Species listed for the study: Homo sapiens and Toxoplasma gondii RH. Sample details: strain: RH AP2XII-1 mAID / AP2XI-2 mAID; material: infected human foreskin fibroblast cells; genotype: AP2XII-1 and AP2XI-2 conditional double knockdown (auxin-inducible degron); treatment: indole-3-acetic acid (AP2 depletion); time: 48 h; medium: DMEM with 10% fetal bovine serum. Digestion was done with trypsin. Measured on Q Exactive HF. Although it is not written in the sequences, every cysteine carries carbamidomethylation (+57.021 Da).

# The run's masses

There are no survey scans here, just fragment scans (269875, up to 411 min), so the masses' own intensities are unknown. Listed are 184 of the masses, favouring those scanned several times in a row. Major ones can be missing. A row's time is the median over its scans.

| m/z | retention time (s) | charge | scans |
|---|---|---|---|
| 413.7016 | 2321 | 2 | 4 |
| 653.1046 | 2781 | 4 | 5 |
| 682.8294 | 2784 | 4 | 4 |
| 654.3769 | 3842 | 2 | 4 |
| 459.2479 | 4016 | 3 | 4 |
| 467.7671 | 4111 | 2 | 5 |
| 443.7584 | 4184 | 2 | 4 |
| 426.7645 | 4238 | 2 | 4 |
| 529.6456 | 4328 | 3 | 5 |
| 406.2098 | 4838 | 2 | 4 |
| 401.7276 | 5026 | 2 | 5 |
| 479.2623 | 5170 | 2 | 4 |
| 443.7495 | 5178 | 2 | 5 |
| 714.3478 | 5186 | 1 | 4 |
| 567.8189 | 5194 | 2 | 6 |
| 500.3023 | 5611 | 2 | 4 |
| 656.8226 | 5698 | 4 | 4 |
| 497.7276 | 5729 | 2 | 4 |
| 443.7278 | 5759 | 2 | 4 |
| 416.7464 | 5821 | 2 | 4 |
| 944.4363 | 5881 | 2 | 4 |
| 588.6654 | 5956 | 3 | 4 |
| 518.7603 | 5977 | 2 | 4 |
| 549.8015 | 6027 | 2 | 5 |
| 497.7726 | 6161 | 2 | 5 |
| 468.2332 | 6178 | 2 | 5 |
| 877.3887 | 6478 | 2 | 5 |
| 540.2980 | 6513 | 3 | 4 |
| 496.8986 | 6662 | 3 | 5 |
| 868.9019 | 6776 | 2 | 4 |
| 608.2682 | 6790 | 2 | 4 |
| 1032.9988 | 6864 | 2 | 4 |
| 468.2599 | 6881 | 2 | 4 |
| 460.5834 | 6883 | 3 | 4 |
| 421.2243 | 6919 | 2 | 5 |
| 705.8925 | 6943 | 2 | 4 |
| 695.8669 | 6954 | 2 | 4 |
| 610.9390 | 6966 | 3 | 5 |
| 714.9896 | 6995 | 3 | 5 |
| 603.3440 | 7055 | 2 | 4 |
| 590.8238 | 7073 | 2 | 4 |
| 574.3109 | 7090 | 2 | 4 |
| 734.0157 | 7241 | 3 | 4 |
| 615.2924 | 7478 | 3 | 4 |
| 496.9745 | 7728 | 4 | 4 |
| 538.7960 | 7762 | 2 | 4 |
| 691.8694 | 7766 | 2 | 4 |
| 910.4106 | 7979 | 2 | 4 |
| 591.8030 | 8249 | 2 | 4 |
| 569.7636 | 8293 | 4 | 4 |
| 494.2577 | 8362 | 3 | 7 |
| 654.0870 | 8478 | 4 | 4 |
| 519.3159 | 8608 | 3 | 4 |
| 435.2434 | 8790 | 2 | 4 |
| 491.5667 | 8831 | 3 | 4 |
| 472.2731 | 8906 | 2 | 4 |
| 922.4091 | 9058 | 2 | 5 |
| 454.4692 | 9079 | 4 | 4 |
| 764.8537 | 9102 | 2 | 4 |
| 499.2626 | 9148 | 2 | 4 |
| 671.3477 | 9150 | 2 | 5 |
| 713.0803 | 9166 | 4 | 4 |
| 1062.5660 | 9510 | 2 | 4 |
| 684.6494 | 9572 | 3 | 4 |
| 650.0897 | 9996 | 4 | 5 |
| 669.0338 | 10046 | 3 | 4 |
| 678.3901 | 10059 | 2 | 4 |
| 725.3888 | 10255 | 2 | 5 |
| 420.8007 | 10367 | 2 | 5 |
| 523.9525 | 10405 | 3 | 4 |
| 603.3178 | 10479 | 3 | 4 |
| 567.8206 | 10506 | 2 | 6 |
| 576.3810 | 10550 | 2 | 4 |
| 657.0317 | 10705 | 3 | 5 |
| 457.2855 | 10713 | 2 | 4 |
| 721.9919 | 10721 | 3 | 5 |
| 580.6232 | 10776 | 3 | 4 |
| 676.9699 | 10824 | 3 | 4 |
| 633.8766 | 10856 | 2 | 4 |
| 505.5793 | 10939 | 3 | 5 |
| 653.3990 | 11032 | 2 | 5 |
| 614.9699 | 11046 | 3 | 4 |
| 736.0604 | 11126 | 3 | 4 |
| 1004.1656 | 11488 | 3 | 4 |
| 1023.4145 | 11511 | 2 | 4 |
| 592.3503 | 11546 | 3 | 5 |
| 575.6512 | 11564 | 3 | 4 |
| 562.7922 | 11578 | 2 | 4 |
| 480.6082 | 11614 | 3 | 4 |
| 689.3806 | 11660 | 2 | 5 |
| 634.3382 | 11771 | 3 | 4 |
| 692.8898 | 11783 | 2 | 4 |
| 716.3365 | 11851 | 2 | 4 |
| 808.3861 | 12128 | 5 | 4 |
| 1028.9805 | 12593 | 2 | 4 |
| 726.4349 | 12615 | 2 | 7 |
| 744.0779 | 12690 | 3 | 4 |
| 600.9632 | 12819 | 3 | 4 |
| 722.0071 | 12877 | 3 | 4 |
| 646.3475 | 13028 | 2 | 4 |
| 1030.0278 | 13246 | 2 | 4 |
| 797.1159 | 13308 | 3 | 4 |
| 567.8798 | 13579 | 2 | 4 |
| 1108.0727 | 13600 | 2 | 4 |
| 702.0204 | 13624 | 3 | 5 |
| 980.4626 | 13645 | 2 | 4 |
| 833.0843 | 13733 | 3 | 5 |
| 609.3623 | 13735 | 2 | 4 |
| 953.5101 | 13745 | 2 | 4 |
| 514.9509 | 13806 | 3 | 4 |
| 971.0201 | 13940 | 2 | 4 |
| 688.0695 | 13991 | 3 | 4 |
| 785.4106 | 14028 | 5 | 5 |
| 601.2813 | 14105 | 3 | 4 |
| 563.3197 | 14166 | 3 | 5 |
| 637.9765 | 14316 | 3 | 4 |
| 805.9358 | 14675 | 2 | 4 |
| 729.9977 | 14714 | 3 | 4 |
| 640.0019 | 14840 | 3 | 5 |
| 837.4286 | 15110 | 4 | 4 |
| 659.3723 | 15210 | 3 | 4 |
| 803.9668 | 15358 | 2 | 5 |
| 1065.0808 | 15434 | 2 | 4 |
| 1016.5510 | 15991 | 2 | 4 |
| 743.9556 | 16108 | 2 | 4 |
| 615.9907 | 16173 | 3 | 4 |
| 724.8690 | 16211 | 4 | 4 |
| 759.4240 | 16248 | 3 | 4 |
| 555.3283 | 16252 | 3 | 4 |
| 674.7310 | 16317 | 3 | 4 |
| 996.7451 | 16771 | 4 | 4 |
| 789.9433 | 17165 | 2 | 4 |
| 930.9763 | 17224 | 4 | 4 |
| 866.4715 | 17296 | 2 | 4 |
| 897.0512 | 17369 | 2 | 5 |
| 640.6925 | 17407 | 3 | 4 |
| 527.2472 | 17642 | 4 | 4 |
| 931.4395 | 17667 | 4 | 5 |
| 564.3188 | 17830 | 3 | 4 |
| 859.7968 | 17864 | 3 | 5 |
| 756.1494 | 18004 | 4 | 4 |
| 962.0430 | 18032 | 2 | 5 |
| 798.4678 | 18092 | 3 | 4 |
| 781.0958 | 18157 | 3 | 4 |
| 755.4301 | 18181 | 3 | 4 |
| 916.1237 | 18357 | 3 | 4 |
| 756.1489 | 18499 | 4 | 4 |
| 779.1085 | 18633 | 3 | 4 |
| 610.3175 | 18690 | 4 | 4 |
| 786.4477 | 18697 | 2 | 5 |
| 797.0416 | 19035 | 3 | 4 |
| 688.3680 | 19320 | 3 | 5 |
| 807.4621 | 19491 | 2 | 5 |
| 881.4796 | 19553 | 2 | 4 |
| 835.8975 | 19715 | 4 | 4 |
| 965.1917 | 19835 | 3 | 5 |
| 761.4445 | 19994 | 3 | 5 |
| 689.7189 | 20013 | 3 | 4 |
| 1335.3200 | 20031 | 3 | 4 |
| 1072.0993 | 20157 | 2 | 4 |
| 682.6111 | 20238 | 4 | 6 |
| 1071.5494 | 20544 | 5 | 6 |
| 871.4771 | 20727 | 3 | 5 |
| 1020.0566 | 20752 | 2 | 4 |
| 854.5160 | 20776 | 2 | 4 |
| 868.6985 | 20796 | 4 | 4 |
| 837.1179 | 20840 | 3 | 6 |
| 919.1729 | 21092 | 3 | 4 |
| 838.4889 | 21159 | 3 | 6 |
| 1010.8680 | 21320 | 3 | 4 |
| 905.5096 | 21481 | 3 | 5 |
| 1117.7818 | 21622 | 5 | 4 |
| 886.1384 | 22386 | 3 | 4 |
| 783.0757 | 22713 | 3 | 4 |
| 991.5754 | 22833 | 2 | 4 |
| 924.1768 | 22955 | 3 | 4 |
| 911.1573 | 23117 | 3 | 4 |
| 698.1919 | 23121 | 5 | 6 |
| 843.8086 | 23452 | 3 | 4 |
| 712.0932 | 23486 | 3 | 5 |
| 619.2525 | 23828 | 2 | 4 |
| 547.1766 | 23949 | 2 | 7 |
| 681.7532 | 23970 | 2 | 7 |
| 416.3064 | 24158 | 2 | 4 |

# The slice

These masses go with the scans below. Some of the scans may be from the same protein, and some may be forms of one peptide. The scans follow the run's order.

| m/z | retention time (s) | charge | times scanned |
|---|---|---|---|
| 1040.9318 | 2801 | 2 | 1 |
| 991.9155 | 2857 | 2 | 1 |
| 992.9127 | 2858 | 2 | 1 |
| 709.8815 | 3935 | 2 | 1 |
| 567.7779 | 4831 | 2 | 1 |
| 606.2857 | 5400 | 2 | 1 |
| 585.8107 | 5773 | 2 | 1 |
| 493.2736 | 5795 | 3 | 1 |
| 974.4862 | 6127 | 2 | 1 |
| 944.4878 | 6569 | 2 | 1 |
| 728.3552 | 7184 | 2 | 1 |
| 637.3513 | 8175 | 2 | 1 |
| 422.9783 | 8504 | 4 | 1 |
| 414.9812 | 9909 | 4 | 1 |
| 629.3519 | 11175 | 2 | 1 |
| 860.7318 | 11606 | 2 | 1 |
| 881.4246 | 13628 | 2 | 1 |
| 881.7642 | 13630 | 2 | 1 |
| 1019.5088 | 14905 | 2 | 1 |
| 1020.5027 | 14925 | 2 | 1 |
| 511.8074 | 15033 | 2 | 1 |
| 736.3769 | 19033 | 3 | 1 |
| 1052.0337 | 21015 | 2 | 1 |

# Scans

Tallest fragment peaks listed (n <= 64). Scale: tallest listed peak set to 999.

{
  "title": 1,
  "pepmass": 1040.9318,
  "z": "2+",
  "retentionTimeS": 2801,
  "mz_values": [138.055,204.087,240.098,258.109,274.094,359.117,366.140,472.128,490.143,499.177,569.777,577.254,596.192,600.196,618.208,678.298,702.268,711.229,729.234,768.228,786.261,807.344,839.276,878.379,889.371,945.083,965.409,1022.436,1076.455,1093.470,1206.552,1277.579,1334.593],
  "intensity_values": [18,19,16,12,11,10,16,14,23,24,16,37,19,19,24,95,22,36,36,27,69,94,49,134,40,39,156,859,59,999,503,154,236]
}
Fragment assignments:
577.254 y_4
678.298 y_5 +T
807.344 y_6 +E
878.379 y_7 +A
965.409 y_8 +S
1022.436 y_9 +G
1093.470 y_10 +A
1206.552 y_11 +L
1277.579 y_12 +A
258.109 b_2 +EQ
240.098 b_2-H2O
499.177 b_5-H2O
729.234 b_7-H2O
786.261 b_8-H2O
359.117 internal-DDGA
Proposed peptide: EQSGDDDGALAGSAETCNQR
Probability: 99%
Protein: DNA replication licensing factor, putative (BN1205_037560, A0A0F7VB69, Toxoplasma gondii)

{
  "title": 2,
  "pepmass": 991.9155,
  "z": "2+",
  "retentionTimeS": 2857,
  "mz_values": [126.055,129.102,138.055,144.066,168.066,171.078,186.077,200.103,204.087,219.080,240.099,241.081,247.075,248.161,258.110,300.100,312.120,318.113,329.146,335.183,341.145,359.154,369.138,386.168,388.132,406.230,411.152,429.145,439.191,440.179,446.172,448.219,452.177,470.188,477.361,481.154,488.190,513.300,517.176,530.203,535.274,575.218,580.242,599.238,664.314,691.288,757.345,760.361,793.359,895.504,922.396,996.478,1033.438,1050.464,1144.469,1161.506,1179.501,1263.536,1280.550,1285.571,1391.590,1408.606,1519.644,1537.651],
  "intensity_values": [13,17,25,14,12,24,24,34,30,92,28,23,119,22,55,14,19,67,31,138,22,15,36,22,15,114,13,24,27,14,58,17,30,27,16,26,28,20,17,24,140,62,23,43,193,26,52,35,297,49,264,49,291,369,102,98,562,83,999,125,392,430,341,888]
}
Fragment assignments:
248.161 y_2 +TK
406.230 y_4 +AS
535.274 y_5 +E
664.314 y_6 +E
793.359 y_7 +E
922.396 y_8 +E
1050.464 y_9 +Q
1179.501 y_10 +E
1280.550 y_11 +T
1408.606 y_12 +Q
1537.651 y_13 +E
247.075 b_2 +DM
318.113 b_3 +A
446.172 b_4 +Q
575.218 b_5 +E
129.102 y_1-H2O
1033.438 y_9-NH3
1263.536 y_11-NH3
1391.590 y_12-NH3
1519.644 y_13-H2O
300.100 b_3-H2O
429.145 b_4-NH3
219.080 a_2
200.103 internal-AQ
240.099 internal-QE-H2O
258.110 internal-QE
329.146 internal-AQE
341.145 internal-EQT-H2O
359.154 internal-EQT
386.168 internal-QEQ
517.176 internal-EEEE
Proposed peptide: DMAQEQTEQEEEEASTK
Probability: 99%
Protein: DNA replication licensing factor, putative (BN1205_037560, A0A0F7VB69, Toxoplasma gondii)

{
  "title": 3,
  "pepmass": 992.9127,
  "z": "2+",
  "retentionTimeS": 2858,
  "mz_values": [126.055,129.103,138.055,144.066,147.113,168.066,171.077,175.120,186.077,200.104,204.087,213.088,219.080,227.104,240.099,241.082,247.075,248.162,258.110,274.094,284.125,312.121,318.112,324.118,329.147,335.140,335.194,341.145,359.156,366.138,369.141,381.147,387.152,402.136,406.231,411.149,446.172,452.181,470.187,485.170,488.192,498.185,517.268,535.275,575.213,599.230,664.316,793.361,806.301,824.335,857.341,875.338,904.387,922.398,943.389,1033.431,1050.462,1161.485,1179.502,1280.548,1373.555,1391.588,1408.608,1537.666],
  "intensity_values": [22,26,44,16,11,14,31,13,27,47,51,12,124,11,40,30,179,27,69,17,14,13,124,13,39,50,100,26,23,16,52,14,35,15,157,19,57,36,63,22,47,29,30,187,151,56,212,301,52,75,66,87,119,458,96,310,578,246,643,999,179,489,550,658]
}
Fragment assignments:
147.113 y_1 +K
248.162 y_2 +T
335.194 y_3 +S
406.231 y_4 +A
535.275 y_5 +E
664.316 y_6 +E
793.361 y_7 +E
922.398 y_8 +E
1050.462 y_9 +Q
1179.502 y_10 +E
1280.548 y_11 +T
1408.608 y_12 +Q
1537.666 y_13 +E
247.075 b_2 +DM
318.112 b_3 +A
446.172 b_4 +Q
575.213 b_5 +E
129.103 y_1-H2O
517.268 y_5-H2O
904.387 y_8-H2O
1033.431 y_9-NH3
1161.485 y_10-H2O
1391.588 y_12-NH3
219.080 a_2
200.104 internal-AQ
240.099 internal-QE-H2O
258.110 internal-QE
329.147 internal-AQE
341.145 internal-EQT-H2O
359.156 internal-EQT
369.141 internal-EQE-H2O
387.152 internal-EQE
Proposed peptide: DMAQEQTEQEEEEASTK picked at isotope +2
Probability: 99%
Protein: DNA replication licensing factor, putative (BN1205_037560, A0A0F7VB69, Toxoplasma gondii)

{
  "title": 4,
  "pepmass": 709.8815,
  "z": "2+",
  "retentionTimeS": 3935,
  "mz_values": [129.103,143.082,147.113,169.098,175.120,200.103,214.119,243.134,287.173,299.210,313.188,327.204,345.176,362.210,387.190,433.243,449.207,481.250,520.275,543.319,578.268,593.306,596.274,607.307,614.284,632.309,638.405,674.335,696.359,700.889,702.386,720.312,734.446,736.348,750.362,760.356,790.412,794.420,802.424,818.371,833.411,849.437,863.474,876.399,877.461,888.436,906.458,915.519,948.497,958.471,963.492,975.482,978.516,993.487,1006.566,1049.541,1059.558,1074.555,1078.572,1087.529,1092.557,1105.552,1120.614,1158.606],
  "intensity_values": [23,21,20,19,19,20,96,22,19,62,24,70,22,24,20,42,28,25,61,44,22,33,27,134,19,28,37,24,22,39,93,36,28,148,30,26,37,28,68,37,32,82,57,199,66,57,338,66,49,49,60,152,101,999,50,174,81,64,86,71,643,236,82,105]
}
Fragment assignments:
147.113 y_1 +K
433.243 y_4 +AQS
520.275 y_5 +S
607.307 y_6 +S
736.348 y_7 +E
849.437 y_8 +L
906.458 y_9 +G
993.487 y_10 +S
1092.557 y_11 +V
143.082 b_2 +AA
214.119 b_3 +A
327.204 b_4 +I
129.103 y_1-H2O
345.176 y_3-NH3
888.436 y_9-H2O
975.482 y_10-H2O
1074.555 y_11-H2O
299.210 a_4
200.103 internal-AQ
243.134 internal-LE
387.190 internal-SGLE
Proposed peptide: AAAIVSGLESSAQSK
Probability: 99%
Protein: DNA replication licensing factor, putative (BN1205_037560, A0A0F7VB69, Toxoplasma gondii)

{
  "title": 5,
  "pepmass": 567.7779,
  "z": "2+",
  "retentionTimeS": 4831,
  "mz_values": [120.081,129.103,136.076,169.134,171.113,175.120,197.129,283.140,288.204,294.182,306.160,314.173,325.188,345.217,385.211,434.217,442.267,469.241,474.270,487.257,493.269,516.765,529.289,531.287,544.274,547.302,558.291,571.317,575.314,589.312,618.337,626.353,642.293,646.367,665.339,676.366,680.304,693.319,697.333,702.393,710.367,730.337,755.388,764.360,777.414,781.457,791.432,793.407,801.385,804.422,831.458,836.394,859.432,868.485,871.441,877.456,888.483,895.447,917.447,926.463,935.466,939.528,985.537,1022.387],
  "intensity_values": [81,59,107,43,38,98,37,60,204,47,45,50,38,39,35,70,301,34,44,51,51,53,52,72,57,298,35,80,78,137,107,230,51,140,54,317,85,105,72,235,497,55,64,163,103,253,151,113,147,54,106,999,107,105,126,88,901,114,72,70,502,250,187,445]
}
Fragment assignments:
294.182 y_2 +FK
544.274 y_4 +SY
764.360 y_6 +GY
877.456 y_7 +L
129.103 y_1-H2O
859.432 y_7-H2O
120.081 imm(F)
136.076 imm(Y)
Proposed peptide: QELGYSYFK
Probability: 90%
Protein: DNA replication licensing factor, putative (BN1205_037560, A0A0F7VB69, Toxoplasma gondii)

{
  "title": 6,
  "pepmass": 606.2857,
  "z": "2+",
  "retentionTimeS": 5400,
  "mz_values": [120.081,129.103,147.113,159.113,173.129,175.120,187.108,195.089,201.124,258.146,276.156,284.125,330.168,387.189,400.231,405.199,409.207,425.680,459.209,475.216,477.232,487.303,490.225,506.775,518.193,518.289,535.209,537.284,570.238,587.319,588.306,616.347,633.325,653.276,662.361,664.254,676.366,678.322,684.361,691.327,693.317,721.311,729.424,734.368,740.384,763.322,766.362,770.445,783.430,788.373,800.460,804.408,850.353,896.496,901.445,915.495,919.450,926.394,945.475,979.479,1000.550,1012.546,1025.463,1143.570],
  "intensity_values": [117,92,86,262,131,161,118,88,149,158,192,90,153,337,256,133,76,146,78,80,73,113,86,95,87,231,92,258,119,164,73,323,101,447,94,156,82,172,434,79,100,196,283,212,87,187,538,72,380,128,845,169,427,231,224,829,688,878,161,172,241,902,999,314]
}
Fragment assignments:
147.113 y_1 +K
409.207 y_3 +FD
653.276 y_5 +DE
766.362 y_6 +I
926.394 y_7 +C
1025.463 y_8 +V
187.108 b_2 +SV
129.103 y_1-H2O
159.113 a_2
518.193 internal-CIDE
120.081 imm(F)
Proposed peptide: SVVCIDEFDK
Probability: 99%
Protein: DNA replication licensing factor, putative (BN1205_037560, A0A0F7VB69, Toxoplasma gondii)

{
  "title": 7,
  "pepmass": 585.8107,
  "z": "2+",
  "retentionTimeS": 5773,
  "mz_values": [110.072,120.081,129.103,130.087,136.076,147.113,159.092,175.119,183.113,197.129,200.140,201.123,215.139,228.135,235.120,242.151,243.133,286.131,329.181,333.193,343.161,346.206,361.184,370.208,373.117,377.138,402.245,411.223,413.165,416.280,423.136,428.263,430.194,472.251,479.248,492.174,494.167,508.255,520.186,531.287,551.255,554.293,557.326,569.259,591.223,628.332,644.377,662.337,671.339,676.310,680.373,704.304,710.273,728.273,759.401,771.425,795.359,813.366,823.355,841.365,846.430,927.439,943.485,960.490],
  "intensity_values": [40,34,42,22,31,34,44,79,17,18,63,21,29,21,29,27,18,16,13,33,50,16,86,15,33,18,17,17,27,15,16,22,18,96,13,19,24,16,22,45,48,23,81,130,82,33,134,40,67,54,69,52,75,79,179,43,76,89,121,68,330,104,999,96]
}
Fragment assignments:
175.119 y_1 +R
402.245 y_3 +NL
531.287 y_4 +E
644.377 y_5 +L
759.401 y_6 +D
846.430 y_7 +S
943.485 y_8 +P
472.251 y_8 2+
228.135 b_2 +NL
200.140 a_2
215.139 internal-LE-CO
243.133 internal-LE
Proposed peptide: NLPSDLENLR
Probability: 99%
Protein: DNA replication licensing factor, putative (BN1205_037560, A0A0F7VB69, Toxoplasma gondii)

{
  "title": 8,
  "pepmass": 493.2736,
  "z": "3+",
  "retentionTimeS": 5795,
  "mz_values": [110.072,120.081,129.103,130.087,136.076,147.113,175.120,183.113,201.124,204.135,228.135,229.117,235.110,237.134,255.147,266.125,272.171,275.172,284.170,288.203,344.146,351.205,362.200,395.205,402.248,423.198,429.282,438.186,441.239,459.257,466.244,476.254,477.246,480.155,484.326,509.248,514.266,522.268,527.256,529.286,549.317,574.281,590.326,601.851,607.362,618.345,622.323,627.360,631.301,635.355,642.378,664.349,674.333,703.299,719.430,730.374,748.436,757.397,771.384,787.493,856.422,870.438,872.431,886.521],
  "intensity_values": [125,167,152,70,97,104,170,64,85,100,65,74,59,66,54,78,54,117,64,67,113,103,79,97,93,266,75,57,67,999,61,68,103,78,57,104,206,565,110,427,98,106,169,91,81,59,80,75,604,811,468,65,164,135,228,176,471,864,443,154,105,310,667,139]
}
Fragment assignments:
147.113 y_1 +K
204.135 y_2 +G
275.172 y_3 +A
362.200 y_4 +S
459.257 y_5 +P
574.281 y_6 +D
631.301 y_7 +G
730.374 y_8 +V
423.198 b_4
522.268 b_5 +V
635.355 b_6 +L
748.436 b_7 +L
129.103 y_1-H2O
130.087 y_1-NH3
886.521 b_9-H2O
395.205 a_4
110.072 imm(H)
Proposed peptide: GDIHVLLVGDPSAGK
Probability: 99%
Protein: DNA replication licensing factor, putative (BN1205_037560, A0A0F7VB69, Toxoplasma gondii)
Apparently also in the isolation window: LDDLAWPR (2+, m/z 493.26): y_1 175.120, b_2 229.117, y_2 272.171, b_3 344.146, y_4 529.286, y_6 757.397, y_7 872.431

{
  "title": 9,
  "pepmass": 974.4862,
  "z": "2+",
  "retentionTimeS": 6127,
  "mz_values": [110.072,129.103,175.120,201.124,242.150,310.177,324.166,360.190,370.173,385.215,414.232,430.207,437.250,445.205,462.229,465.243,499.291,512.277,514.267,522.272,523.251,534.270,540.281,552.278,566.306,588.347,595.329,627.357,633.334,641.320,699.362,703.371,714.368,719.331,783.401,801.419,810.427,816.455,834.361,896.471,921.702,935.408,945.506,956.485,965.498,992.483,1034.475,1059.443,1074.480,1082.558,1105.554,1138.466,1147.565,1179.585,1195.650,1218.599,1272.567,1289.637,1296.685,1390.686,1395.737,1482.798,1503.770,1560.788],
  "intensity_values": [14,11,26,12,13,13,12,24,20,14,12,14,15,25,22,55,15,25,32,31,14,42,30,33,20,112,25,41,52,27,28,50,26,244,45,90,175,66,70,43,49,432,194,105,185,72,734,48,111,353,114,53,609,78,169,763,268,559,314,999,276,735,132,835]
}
Fragment assignments:
175.120 y_1 +R
462.229 y_4 +TGE
719.331 y_6 +QE
834.361 y_7 +D
935.408 y_8 +T
1034.475 y_9 +V
1147.565 y_10 +I
1218.599 y_11 +A
1289.637 y_12 +A
1390.686 y_13 +T
1503.770 y_14 +L
1560.788 y_15 +G
445.205 b_6
801.419 b_10
370.173 b_5-H2O
540.281 b_7-H2O
783.401 b_10-H2O
201.124 internal-VT
Proposed peptide: GSSGVGLTAAIVTDQETGER
Probability: 99%
Protein: DNA replication licensing factor, putative (BN1205_037560, A0A0F7VB69, Toxoplasma gondii)

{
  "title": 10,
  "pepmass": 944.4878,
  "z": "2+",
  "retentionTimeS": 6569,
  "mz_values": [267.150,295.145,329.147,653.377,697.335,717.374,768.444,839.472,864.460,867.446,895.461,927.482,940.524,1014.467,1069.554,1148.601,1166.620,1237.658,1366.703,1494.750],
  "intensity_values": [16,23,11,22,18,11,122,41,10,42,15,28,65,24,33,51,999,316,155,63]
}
Fragment assignments:
768.444 y_7
839.472 y_8 +A
940.524 y_9 +T
1069.554 y_10 +E
1166.620 y_11 +P
1237.658 y_12 +A
1366.703 y_13 +E
1494.750 y_14 +Q
295.145 b_2 +FF
653.377 y_6-H2O
1148.601 y_11-H2O
267.150 a_2
329.147 internal-QEA
Proposed peptide: FFVQEAPETAPTGQLPR
Probability: 99%
Protein: DNA replication licensing factor, putative (BN1205_037560, A0A0F7VB69, Toxoplasma gondii)

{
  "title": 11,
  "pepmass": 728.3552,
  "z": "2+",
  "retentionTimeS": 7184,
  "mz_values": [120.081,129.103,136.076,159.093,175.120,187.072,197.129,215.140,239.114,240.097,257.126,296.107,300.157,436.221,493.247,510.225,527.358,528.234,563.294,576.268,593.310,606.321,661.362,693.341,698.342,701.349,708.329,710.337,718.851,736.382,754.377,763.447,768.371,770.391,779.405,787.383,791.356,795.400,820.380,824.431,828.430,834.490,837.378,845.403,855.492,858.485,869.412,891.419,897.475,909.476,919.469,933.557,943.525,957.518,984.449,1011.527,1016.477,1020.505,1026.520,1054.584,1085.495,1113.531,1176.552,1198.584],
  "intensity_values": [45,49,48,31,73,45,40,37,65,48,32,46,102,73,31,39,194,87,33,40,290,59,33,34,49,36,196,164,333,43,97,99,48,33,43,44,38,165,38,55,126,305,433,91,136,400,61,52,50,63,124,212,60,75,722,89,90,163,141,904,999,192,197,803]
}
Fragment assignments:
175.120 y_1 +R
593.310 y_5
708.329 y_6 +D
837.378 y_7 +E
984.449 y_8 +F
1085.495 y_9 +T
1198.584 y_10 +L
257.126 b_2 +QQ
239.114 b_2-H2O
240.097 b_2-NH3
718.851 prec-H2O 2+
197.129 internal-LT-H2O
215.140 internal-LT
120.081 imm(F)
Proposed peptide: QQLTFEDSLMSR picked at isotope +1
Probability: 99%
Protein: DNA replication licensing factor, putative (BN1205_037560, A0A0F7VB69, Toxoplasma gondii)

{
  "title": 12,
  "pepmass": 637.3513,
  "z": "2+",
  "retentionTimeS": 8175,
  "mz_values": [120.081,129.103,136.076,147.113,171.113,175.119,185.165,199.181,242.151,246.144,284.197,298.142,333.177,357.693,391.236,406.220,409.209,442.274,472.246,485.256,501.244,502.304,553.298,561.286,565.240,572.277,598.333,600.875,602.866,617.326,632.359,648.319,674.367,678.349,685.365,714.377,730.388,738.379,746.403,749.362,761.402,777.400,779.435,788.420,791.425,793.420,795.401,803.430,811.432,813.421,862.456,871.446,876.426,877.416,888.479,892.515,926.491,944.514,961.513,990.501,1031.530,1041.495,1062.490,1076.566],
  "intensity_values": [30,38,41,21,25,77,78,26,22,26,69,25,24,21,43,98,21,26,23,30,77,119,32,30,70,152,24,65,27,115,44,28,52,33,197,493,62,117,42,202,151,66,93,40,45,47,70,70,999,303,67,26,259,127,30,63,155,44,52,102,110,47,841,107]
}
Fragment assignments:
175.119 y_1 +R
565.240 y_5
749.362 y_7 +LA
877.416 y_8 +Q
990.501 y_9 +L
171.113 b_2 +GL
284.197 b_3 +L
501.244 y_5-CH4SO
572.277 y_6-CH4SO
685.365 y_7-CH4SO
813.421 y_8-CH4SO
Proposed peptide: GLLLQLAGGM[Oxidation]ER
Probability: 90%
Protein: DNA replication licensing factor, putative (BN1205_037560, A0A0F7VB69, Toxoplasma gondii)

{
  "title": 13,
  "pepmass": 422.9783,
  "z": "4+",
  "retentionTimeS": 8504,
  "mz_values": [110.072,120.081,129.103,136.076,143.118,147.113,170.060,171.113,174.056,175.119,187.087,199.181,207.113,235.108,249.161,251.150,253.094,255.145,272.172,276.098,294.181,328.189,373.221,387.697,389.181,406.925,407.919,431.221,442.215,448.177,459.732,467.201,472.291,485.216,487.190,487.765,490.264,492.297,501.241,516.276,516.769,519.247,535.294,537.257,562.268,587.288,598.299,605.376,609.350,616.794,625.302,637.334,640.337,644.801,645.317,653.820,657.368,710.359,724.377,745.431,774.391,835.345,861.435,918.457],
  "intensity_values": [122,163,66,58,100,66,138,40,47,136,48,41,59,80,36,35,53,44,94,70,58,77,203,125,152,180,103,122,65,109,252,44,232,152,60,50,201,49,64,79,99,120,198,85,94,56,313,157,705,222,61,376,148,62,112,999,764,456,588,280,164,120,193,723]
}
Fragment assignments:
175.119 y_1 +R
272.172 y_2 +P
373.221 y_3 +T
472.291 y_4 +V
609.350 y_5 +H
724.377 y_6 +D
861.435 y_7 +H
431.221 y_7 2+
918.457 y_8 +G
459.732 y_8 2+
516.276 y_9 2+ +L
653.820 y_11 2+ +GW[Dioxidation]
710.359 y_12 2+ +L
255.145 y_2-NH3
616.794 y_10-NH3 2+
129.103 a_2
143.118 internal-GI-CO
171.113 internal-GI
253.094 internal-HD
276.098 internal-GW[Dioxidation]
389.181 internal-LGW[Dioxidation]
110.072 imm(H)
Proposed peptide: VGILGW[Dioxidation]LGHDHVTPR
Probability: 90%
Protein: DNA replication licensing factor, putative (BN1205_037560, A0A0F7VB69, Toxoplasma gondii)

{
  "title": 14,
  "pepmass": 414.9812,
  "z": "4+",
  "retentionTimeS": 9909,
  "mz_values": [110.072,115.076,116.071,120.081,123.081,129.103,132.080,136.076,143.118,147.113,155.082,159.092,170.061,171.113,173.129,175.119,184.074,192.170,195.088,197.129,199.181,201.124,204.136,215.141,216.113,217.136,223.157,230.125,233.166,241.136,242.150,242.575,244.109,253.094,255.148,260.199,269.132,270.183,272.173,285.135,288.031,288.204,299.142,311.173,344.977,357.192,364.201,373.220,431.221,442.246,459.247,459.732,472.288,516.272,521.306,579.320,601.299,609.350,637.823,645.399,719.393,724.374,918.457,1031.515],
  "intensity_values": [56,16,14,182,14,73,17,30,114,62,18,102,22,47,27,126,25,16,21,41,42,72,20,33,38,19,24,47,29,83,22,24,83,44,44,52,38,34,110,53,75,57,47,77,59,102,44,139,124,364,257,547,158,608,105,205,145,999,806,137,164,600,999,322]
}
Relative to scan 13, this peptide measures about 31.99 Da lighter. Recurring here: scan 13's y_3, y_4, y_5, y_6, y_7 2+, y_8, y_8 2+ and y_9 2+. Moved by the same mass, divided by the ion's charge: that scan's y_11 2+ to 637.823.
Fragment assignments:
175.119 y_1 +R
272.173 y_2 +P
373.220 y_3 +T
472.288 y_4 +V
609.350 y_5 +H
724.374 y_6 +D
431.221 y_7 2+ +H
918.457 y_8 +G
459.732 y_8 2+
516.272 y_9 2+ +L
637.823 y_11 2+ +GW
270.183 b_3 +VGI
255.148 y_2-NH3
129.103 a_2
143.118 internal-GI-CO
171.113 internal-GI
173.129 internal-VT-CO
195.088 internal-GH
201.124 internal-VT
216.113 internal-GW-CO
244.109 internal-GW
253.094 internal-HD
357.192 internal-LGW
110.072 imm(H)
159.092 imm(W)
Proposed peptide: VGILGWLGHDHVTPR
Probability: 99%
Protein: DNA replication licensing factor, putative (BN1205_037560, A0A0F7VB69, Toxoplasma gondii)

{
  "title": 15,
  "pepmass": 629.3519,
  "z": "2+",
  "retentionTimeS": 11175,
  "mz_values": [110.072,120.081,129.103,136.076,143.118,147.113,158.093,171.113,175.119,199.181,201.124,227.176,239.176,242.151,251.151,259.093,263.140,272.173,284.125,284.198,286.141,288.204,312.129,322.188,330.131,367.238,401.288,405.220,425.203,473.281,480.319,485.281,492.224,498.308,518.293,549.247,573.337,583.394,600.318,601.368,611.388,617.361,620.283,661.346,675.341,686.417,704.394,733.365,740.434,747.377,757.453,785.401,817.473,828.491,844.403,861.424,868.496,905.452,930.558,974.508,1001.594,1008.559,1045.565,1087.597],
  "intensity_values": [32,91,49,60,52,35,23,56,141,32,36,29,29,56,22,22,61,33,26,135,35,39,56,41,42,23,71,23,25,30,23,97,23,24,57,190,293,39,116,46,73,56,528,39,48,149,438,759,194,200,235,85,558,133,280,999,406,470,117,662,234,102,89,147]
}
Compared with scan 12, the neutral mass is about 16.00 Da lighter. Recurring here: scan 12's b_2, b_3 and y_1. Moved by the same mass: that scan's y_5 to 549.247, y_7 to 733.365, y_8 to 861.424, y_9 to 974.508.
Fragment assignments:
175.119 y_1 +R
492.224 y_4 +GME
549.247 y_5 +G
620.283 y_6 +A
733.365 y_7 +L
861.424 y_8 +Q
974.508 y_9 +L
1087.597 y_10 +L
171.113 b_2 +GL
284.198 b_3 +L
158.093 y_1-NH3
844.403 y_8-NH3
143.118 a_2
199.181 internal-LL-CO
227.176 internal-LL
242.151 internal-LQ
Proposed peptide: GLLLQLAGGMER
Probability: 99%
Protein: DNA replication licensing factor, putative (BN1205_037560, A0A0F7VB69, Toxoplasma gondii)

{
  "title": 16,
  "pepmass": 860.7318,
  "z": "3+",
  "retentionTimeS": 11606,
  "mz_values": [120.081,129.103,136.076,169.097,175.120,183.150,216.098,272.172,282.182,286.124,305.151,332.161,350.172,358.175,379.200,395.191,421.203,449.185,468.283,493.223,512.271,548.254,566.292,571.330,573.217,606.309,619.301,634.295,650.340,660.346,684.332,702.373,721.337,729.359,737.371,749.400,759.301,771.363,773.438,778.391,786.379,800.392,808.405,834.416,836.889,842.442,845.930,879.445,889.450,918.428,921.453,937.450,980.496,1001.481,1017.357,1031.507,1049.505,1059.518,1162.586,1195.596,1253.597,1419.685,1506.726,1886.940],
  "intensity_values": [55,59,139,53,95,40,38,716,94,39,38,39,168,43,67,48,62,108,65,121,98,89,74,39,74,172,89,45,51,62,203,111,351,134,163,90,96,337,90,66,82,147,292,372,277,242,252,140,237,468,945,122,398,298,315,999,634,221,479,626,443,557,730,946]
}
Fragment assignments:
493.223 y_5
606.309 y_6 +L
721.337 y_7 +D
834.416 y_8 +L
921.453 y_9 +S
1049.505 y_10 +Q
1162.586 y_11 +L
845.930 y_16 2+
573.217 b_6
1017.357 b_10
129.103 y_1-H2O
1031.507 y_10-H2O
Proposed peptide: AAEDADEGEEIASQLQSLDLSDGSK picked at isotope +2
Probability: 90%
Protein: DNA replication licensing factor, putative (BN1205_037560, A0A0F7VB69, Toxoplasma gondii)

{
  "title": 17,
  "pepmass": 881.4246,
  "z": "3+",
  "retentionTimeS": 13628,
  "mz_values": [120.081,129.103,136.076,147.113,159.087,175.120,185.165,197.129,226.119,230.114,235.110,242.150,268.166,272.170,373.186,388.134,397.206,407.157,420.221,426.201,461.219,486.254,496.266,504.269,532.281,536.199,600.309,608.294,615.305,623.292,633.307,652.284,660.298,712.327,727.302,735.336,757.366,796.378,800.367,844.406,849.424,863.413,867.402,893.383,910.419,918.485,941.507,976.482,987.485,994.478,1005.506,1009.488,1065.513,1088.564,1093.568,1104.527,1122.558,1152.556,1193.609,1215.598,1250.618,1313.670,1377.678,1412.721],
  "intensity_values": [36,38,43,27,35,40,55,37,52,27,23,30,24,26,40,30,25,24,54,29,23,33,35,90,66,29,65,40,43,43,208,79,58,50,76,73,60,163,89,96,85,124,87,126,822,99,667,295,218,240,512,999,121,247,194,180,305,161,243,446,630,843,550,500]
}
Fragment assignments:
147.113 y_1 +K
504.269 y_4 +EEV
633.307 y_5 +E
796.378 y_6 +Y
910.419 y_7 +N
1009.488 y_8 +V
1193.609 y_10 +AL
532.281 b_5
1104.527 b_11
129.103 y_1-H2O
486.254 y_4-H2O
615.305 y_5-H2O
185.165 a_2
242.150 internal-GAL
388.134 internal-EEE
407.157 internal-NYE
536.199 internal-NYEE
136.076 imm(Y)
Proposed peptide: VISTMSEGGLESAEGALVNYEEEVK picked at isotope +1
Probability: 90%
Protein: DNA replication licensing factor, putative (BN1205_037560, A0A0F7VB69, Toxoplasma gondii)

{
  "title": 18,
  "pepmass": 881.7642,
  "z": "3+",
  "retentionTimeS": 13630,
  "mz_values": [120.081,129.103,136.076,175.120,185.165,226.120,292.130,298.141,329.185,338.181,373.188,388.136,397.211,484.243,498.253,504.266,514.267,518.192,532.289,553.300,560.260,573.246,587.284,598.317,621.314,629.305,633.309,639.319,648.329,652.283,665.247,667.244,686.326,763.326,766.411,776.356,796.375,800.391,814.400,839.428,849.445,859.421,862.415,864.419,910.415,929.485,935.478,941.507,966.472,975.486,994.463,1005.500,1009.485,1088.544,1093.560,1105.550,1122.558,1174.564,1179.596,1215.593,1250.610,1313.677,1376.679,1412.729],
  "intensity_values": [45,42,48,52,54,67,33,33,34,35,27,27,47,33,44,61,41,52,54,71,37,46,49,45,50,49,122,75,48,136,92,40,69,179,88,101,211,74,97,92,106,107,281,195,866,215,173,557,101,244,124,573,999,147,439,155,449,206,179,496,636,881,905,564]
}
Fragment assignments:
504.266 y_4
633.309 y_5 +E
796.375 y_6 +Y
910.415 y_7 +N
1009.485 y_8 +V
1122.558 y_9 +L
1250.610 y_11 +GA
532.289 b_5
975.486 b_10
129.103 y_1-H2O
1105.550 y_9-NH3
514.267 b_5-H2O
185.165 a_2
388.136 internal-EEE
136.076 imm(Y)
Proposed peptide: VISTMSEGGLESAEGALVNYEEEVK picked at isotope +2
Probability: 90%
Protein: DNA replication licensing factor, putative (BN1205_037560, A0A0F7VB69, Toxoplasma gondii)

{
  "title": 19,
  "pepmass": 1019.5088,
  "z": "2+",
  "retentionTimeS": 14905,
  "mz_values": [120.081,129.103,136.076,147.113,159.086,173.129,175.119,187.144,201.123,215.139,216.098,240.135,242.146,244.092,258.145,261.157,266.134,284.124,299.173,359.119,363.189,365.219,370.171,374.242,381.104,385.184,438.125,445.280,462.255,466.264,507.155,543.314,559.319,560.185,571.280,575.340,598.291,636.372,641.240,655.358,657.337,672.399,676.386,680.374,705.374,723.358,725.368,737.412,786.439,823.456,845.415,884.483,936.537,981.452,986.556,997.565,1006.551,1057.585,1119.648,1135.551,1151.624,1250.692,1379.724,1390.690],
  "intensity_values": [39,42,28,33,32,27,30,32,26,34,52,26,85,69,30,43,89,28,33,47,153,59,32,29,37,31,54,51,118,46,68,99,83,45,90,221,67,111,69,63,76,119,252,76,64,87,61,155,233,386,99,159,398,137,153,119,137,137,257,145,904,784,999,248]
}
Fragment assignments:
147.113 y_1 +K
363.189 y_3 +SE
462.255 y_4 +V
575.340 y_5 +L
676.386 y_6 +T
823.456 y_7 +F
936.537 y_8 +L
1151.624 y_10 +SQ
1250.692 y_11 +V
1379.724 y_12 +E
244.092 b_2 +NE
359.119 b_3 +D
560.185 b_6 +GSG
129.103 y_1-H2O
258.145 y_2-H2O
641.240 b_7-H2O
216.098 a_2
187.144 internal-TL-CO
215.139 internal-TL
120.081 imm(F)
Proposed peptide: NEDGSGVEVSQLFTLVSEK
Probability: 99%
Protein: DNA replication licensing factor, putative (BN1205_037560, A0A0F7VB69, Toxoplasma gondii)
Apparently also in the isolation window: TVPPAVTGITFLSGGQSEEEASINLNAINK (3+, m/z 1019.87): b_2 201.123, y_2 261.157, y_3 374.242, b_5 466.264, y_5 559.319, y_6 672.399, y_7 786.439, y_9 986.556

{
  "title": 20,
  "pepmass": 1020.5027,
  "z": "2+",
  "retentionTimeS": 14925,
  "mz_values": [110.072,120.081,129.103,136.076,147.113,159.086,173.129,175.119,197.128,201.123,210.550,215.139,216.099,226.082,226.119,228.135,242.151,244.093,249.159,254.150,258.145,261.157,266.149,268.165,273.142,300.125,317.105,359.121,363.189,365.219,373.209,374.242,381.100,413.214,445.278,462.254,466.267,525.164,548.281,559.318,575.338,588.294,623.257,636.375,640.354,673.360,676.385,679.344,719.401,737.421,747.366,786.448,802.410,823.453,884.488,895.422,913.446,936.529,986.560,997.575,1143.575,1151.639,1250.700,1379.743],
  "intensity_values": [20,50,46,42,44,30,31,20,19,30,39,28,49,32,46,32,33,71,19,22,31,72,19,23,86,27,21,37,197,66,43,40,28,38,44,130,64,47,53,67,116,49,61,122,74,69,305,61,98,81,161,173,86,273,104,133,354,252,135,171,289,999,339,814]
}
Fragment assignments:
147.113 y_1 +K
363.189 y_3 +SE
462.254 y_4 +V
575.338 y_5 +L
676.385 y_6 +T
823.453 y_7 +F
936.529 y_8 +L
1151.639 y_10 +SQ
1250.700 y_11 +V
1379.743 y_12 +E
244.093 b_2 +NE
359.121 b_3 +D
129.103 y_1-H2O
258.145 y_2-H2O
226.082 b_2-H2O
216.099 a_2
197.128 internal-TL-H2O
215.139 internal-TL
242.151 internal-QL
261.157 internal-LF
120.081 imm(F)
Proposed peptide: NEDGSGVEVSQLFTLVSEK picked at isotope +2
Probability: 99%
Protein: DNA replication licensing factor, putative (BN1205_037560, A0A0F7VB69, Toxoplasma gondii)

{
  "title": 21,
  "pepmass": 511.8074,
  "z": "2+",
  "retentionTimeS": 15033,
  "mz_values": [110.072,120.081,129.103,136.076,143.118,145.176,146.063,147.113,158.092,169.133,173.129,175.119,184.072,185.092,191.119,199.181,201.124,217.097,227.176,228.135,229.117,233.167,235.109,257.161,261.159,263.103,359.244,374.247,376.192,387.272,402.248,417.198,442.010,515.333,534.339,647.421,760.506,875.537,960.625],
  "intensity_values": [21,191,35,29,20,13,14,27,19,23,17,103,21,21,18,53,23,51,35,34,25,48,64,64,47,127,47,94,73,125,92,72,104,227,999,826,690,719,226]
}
Fragment assignments:
175.119 y_1 +R
387.272 y_3 +IV
534.339 y_4 +F
647.421 y_5 +I
760.506 y_6 +L
875.537 y_7 +D
263.103 b_2 +FD
376.192 b_3 +L
158.092 y_1-NH3
257.161 y_2-NH3
235.109 a_2
199.181 internal-LI-CO
201.124 internal-DL-CO
227.176 internal-LI
229.117 internal-DL
233.167 internal-IF-CO
261.159 internal-IF
374.247 internal-LIF
120.081 imm(F)
Proposed peptide: FDLIFIVR
Probability: 99%
Protein: DNA replication licensing factor, putative (BN1205_037560, A0A0F7VB69, Toxoplasma gondii)

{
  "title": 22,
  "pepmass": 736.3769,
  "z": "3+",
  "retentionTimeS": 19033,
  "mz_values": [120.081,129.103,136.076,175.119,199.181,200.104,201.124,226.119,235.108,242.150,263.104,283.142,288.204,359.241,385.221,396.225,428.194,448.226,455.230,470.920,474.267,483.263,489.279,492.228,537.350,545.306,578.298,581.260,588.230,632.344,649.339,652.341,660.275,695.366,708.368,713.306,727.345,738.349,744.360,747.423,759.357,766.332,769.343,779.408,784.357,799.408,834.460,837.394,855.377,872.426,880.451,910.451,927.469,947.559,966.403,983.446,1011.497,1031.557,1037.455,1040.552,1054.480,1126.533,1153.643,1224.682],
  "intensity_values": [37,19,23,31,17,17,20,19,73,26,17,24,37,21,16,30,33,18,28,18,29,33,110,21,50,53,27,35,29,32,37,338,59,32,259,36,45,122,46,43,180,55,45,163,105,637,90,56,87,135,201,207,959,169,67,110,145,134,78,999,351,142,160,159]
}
Fragment assignments:
175.119 y_1 +R
288.204 y_2 +I
489.279 y_4 +SN
652.341 y_5 +Y
799.408 y_6 +F
927.469 y_7 +Q
1040.552 y_8 +I
1153.643 y_9 +I
1224.682 y_10 +A
283.142 b_3 +GPQ
396.225 b_4 +L
483.263 b_5 +S
713.306 b_7 +DD
784.357 b_8 +A
855.377 b_9 +A
983.446 b_10 +Q
1054.480 b_11 +A
385.221 y_3-NH3
910.451 y_7-NH3
455.230 y_7-H2O 2+
581.260 b_6-NH3
766.332 b_8-H2O
966.403 b_10-NH3
1037.455 b_11-NH3
200.104 internal-AQ
201.124 internal-LS
226.119 internal-PQ
242.150 internal-QL
120.081 imm(F)
136.076 imm(Y)
Proposed peptide: GPQLSDDAAQAIIQFYSNIR
Probability: 99%
Protein: DNA replication licensing factor, putative (BN1205_037560, A0A0F7VB69, Toxoplasma gondii)

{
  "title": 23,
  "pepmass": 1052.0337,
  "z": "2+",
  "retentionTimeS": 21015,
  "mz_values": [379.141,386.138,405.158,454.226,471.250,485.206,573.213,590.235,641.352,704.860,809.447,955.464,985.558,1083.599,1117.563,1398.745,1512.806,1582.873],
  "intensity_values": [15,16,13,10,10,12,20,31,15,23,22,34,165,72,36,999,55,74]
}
Fragment assignments:
1117.563 y_9
1398.745 y_12 +PAL
1582.873 y_14 +AL
590.235 b_5
573.213 b_5-NH3
379.141 internal-CFA
405.158 internal-PCF
Proposed peptide: NPCFALPALETAVQEVWR picked at isotope +2
Probability: 60%
Other possibilities: anything else, 40%
Protein: DNA replication licensing factor, putative (BN1205_037560, A0A0F7VB69, Toxoplasma gondii), if the peptide is right

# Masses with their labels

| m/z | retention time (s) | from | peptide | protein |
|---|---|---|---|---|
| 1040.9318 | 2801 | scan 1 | EQSGDDDGALAGSAETCNQR | DNA replication licensing factor, putative (A0A0F7VB69) |
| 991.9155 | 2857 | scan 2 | DMAQEQTEQEEEEASTK | DNA replication licensing factor, putative (A0A0F7VB69) |
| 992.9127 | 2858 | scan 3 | DMAQEQTEQEEEEASTK picked at isotope +2 | DNA replication licensing factor, putative (A0A0F7VB69) |
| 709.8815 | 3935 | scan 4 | AAAIVSGLESSAQSK | DNA replication licensing factor, putative (A0A0F7VB69) |
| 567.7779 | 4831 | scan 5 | QELGYSYFK | DNA replication licensing factor, putative (A0A0F7VB69) |
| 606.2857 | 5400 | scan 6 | SVVCIDEFDK | DNA replication licensing factor, putative (A0A0F7VB69) |
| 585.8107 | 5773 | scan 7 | NLPSDLENLR | DNA replication licensing factor, putative (A0A0F7VB69) |
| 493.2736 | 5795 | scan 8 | GDIHVLLVGDPSAGK | DNA replication licensing factor, putative (A0A0F7VB69) |
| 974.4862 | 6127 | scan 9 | GSSGVGLTAAIVTDQETGER | DNA replication licensing factor, putative (A0A0F7VB69) |
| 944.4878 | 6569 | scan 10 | FFVQEAPETAPTGQLPR | DNA replication licensing factor, putative (A0A0F7VB69) |
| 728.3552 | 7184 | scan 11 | QQLTFEDSLMSR picked at isotope +1 | DNA replication licensing factor, putative (A0A0F7VB69) |
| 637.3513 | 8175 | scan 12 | GLLLQLAGGM[Oxidation]ER | DNA replication licensing factor, putative (A0A0F7VB69) |
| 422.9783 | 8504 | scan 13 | VGILGW[Dioxidation]LGHDHVTPR | DNA replication licensing factor, putative (A0A0F7VB69) |
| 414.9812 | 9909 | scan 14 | VGILGWLGHDHVTPR | DNA replication licensing factor, putative (A0A0F7VB69) |
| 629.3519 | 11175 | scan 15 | GLLLQLAGGMER | DNA replication licensing factor, putative (A0A0F7VB69) |
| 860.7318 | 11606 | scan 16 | AAEDADEGEEIASQLQSLDLSDGSK picked at isotope +2 | DNA replication licensing factor, putative (A0A0F7VB69) |
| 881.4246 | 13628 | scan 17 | VISTMSEGGLESAEGALVNYEEEVK picked at isotope +1 | DNA replication licensing factor, putative (A0A0F7VB69) |
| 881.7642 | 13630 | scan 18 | VISTMSEGGLESAEGALVNYEEEVK picked at isotope +2 | DNA replication licensing factor, putative (A0A0F7VB69) |
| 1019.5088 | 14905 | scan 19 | NEDGSGVEVSQLFTLVSEK | DNA replication licensing factor, putative (A0A0F7VB69) |
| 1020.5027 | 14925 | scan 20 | NEDGSGVEVSQLFTLVSEK picked at isotope +2 | DNA replication licensing factor, putative (A0A0F7VB69) |
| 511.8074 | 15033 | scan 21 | FDLIFIVR | DNA replication licensing factor, putative (A0A0F7VB69) |
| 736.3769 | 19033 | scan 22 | GPQLSDDAAQAIIQFYSNIR | DNA replication licensing factor, putative (A0A0F7VB69) |
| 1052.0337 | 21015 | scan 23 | NPCFALPALETAVQEVWR picked at isotope +2 (uncertain) | DNA replication licensing factor, putative (A0A0F7VB69), if the peptide is right |

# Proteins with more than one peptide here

- Scans 1, 2, 3, 4, 5, 6, 7, 8, 9, 10, 11, 12, 13, 14, 15, 16, 17, 18, 19, 20, 21 and 22: 17 peptides of DNA replication licensing factor, putative (BN1205_037560, A0A0F7VB69, Toxoplasma gondii). These scans cover residues 67-91, 136-170, 223-237, 327-335, 340-356, 420-429, 458-469, 478-492, 513-532, 545-554, 608-627, 673-689, 747-766, 901-925 and 971-989 of its 1028 residues. Scan 23 may belong here too.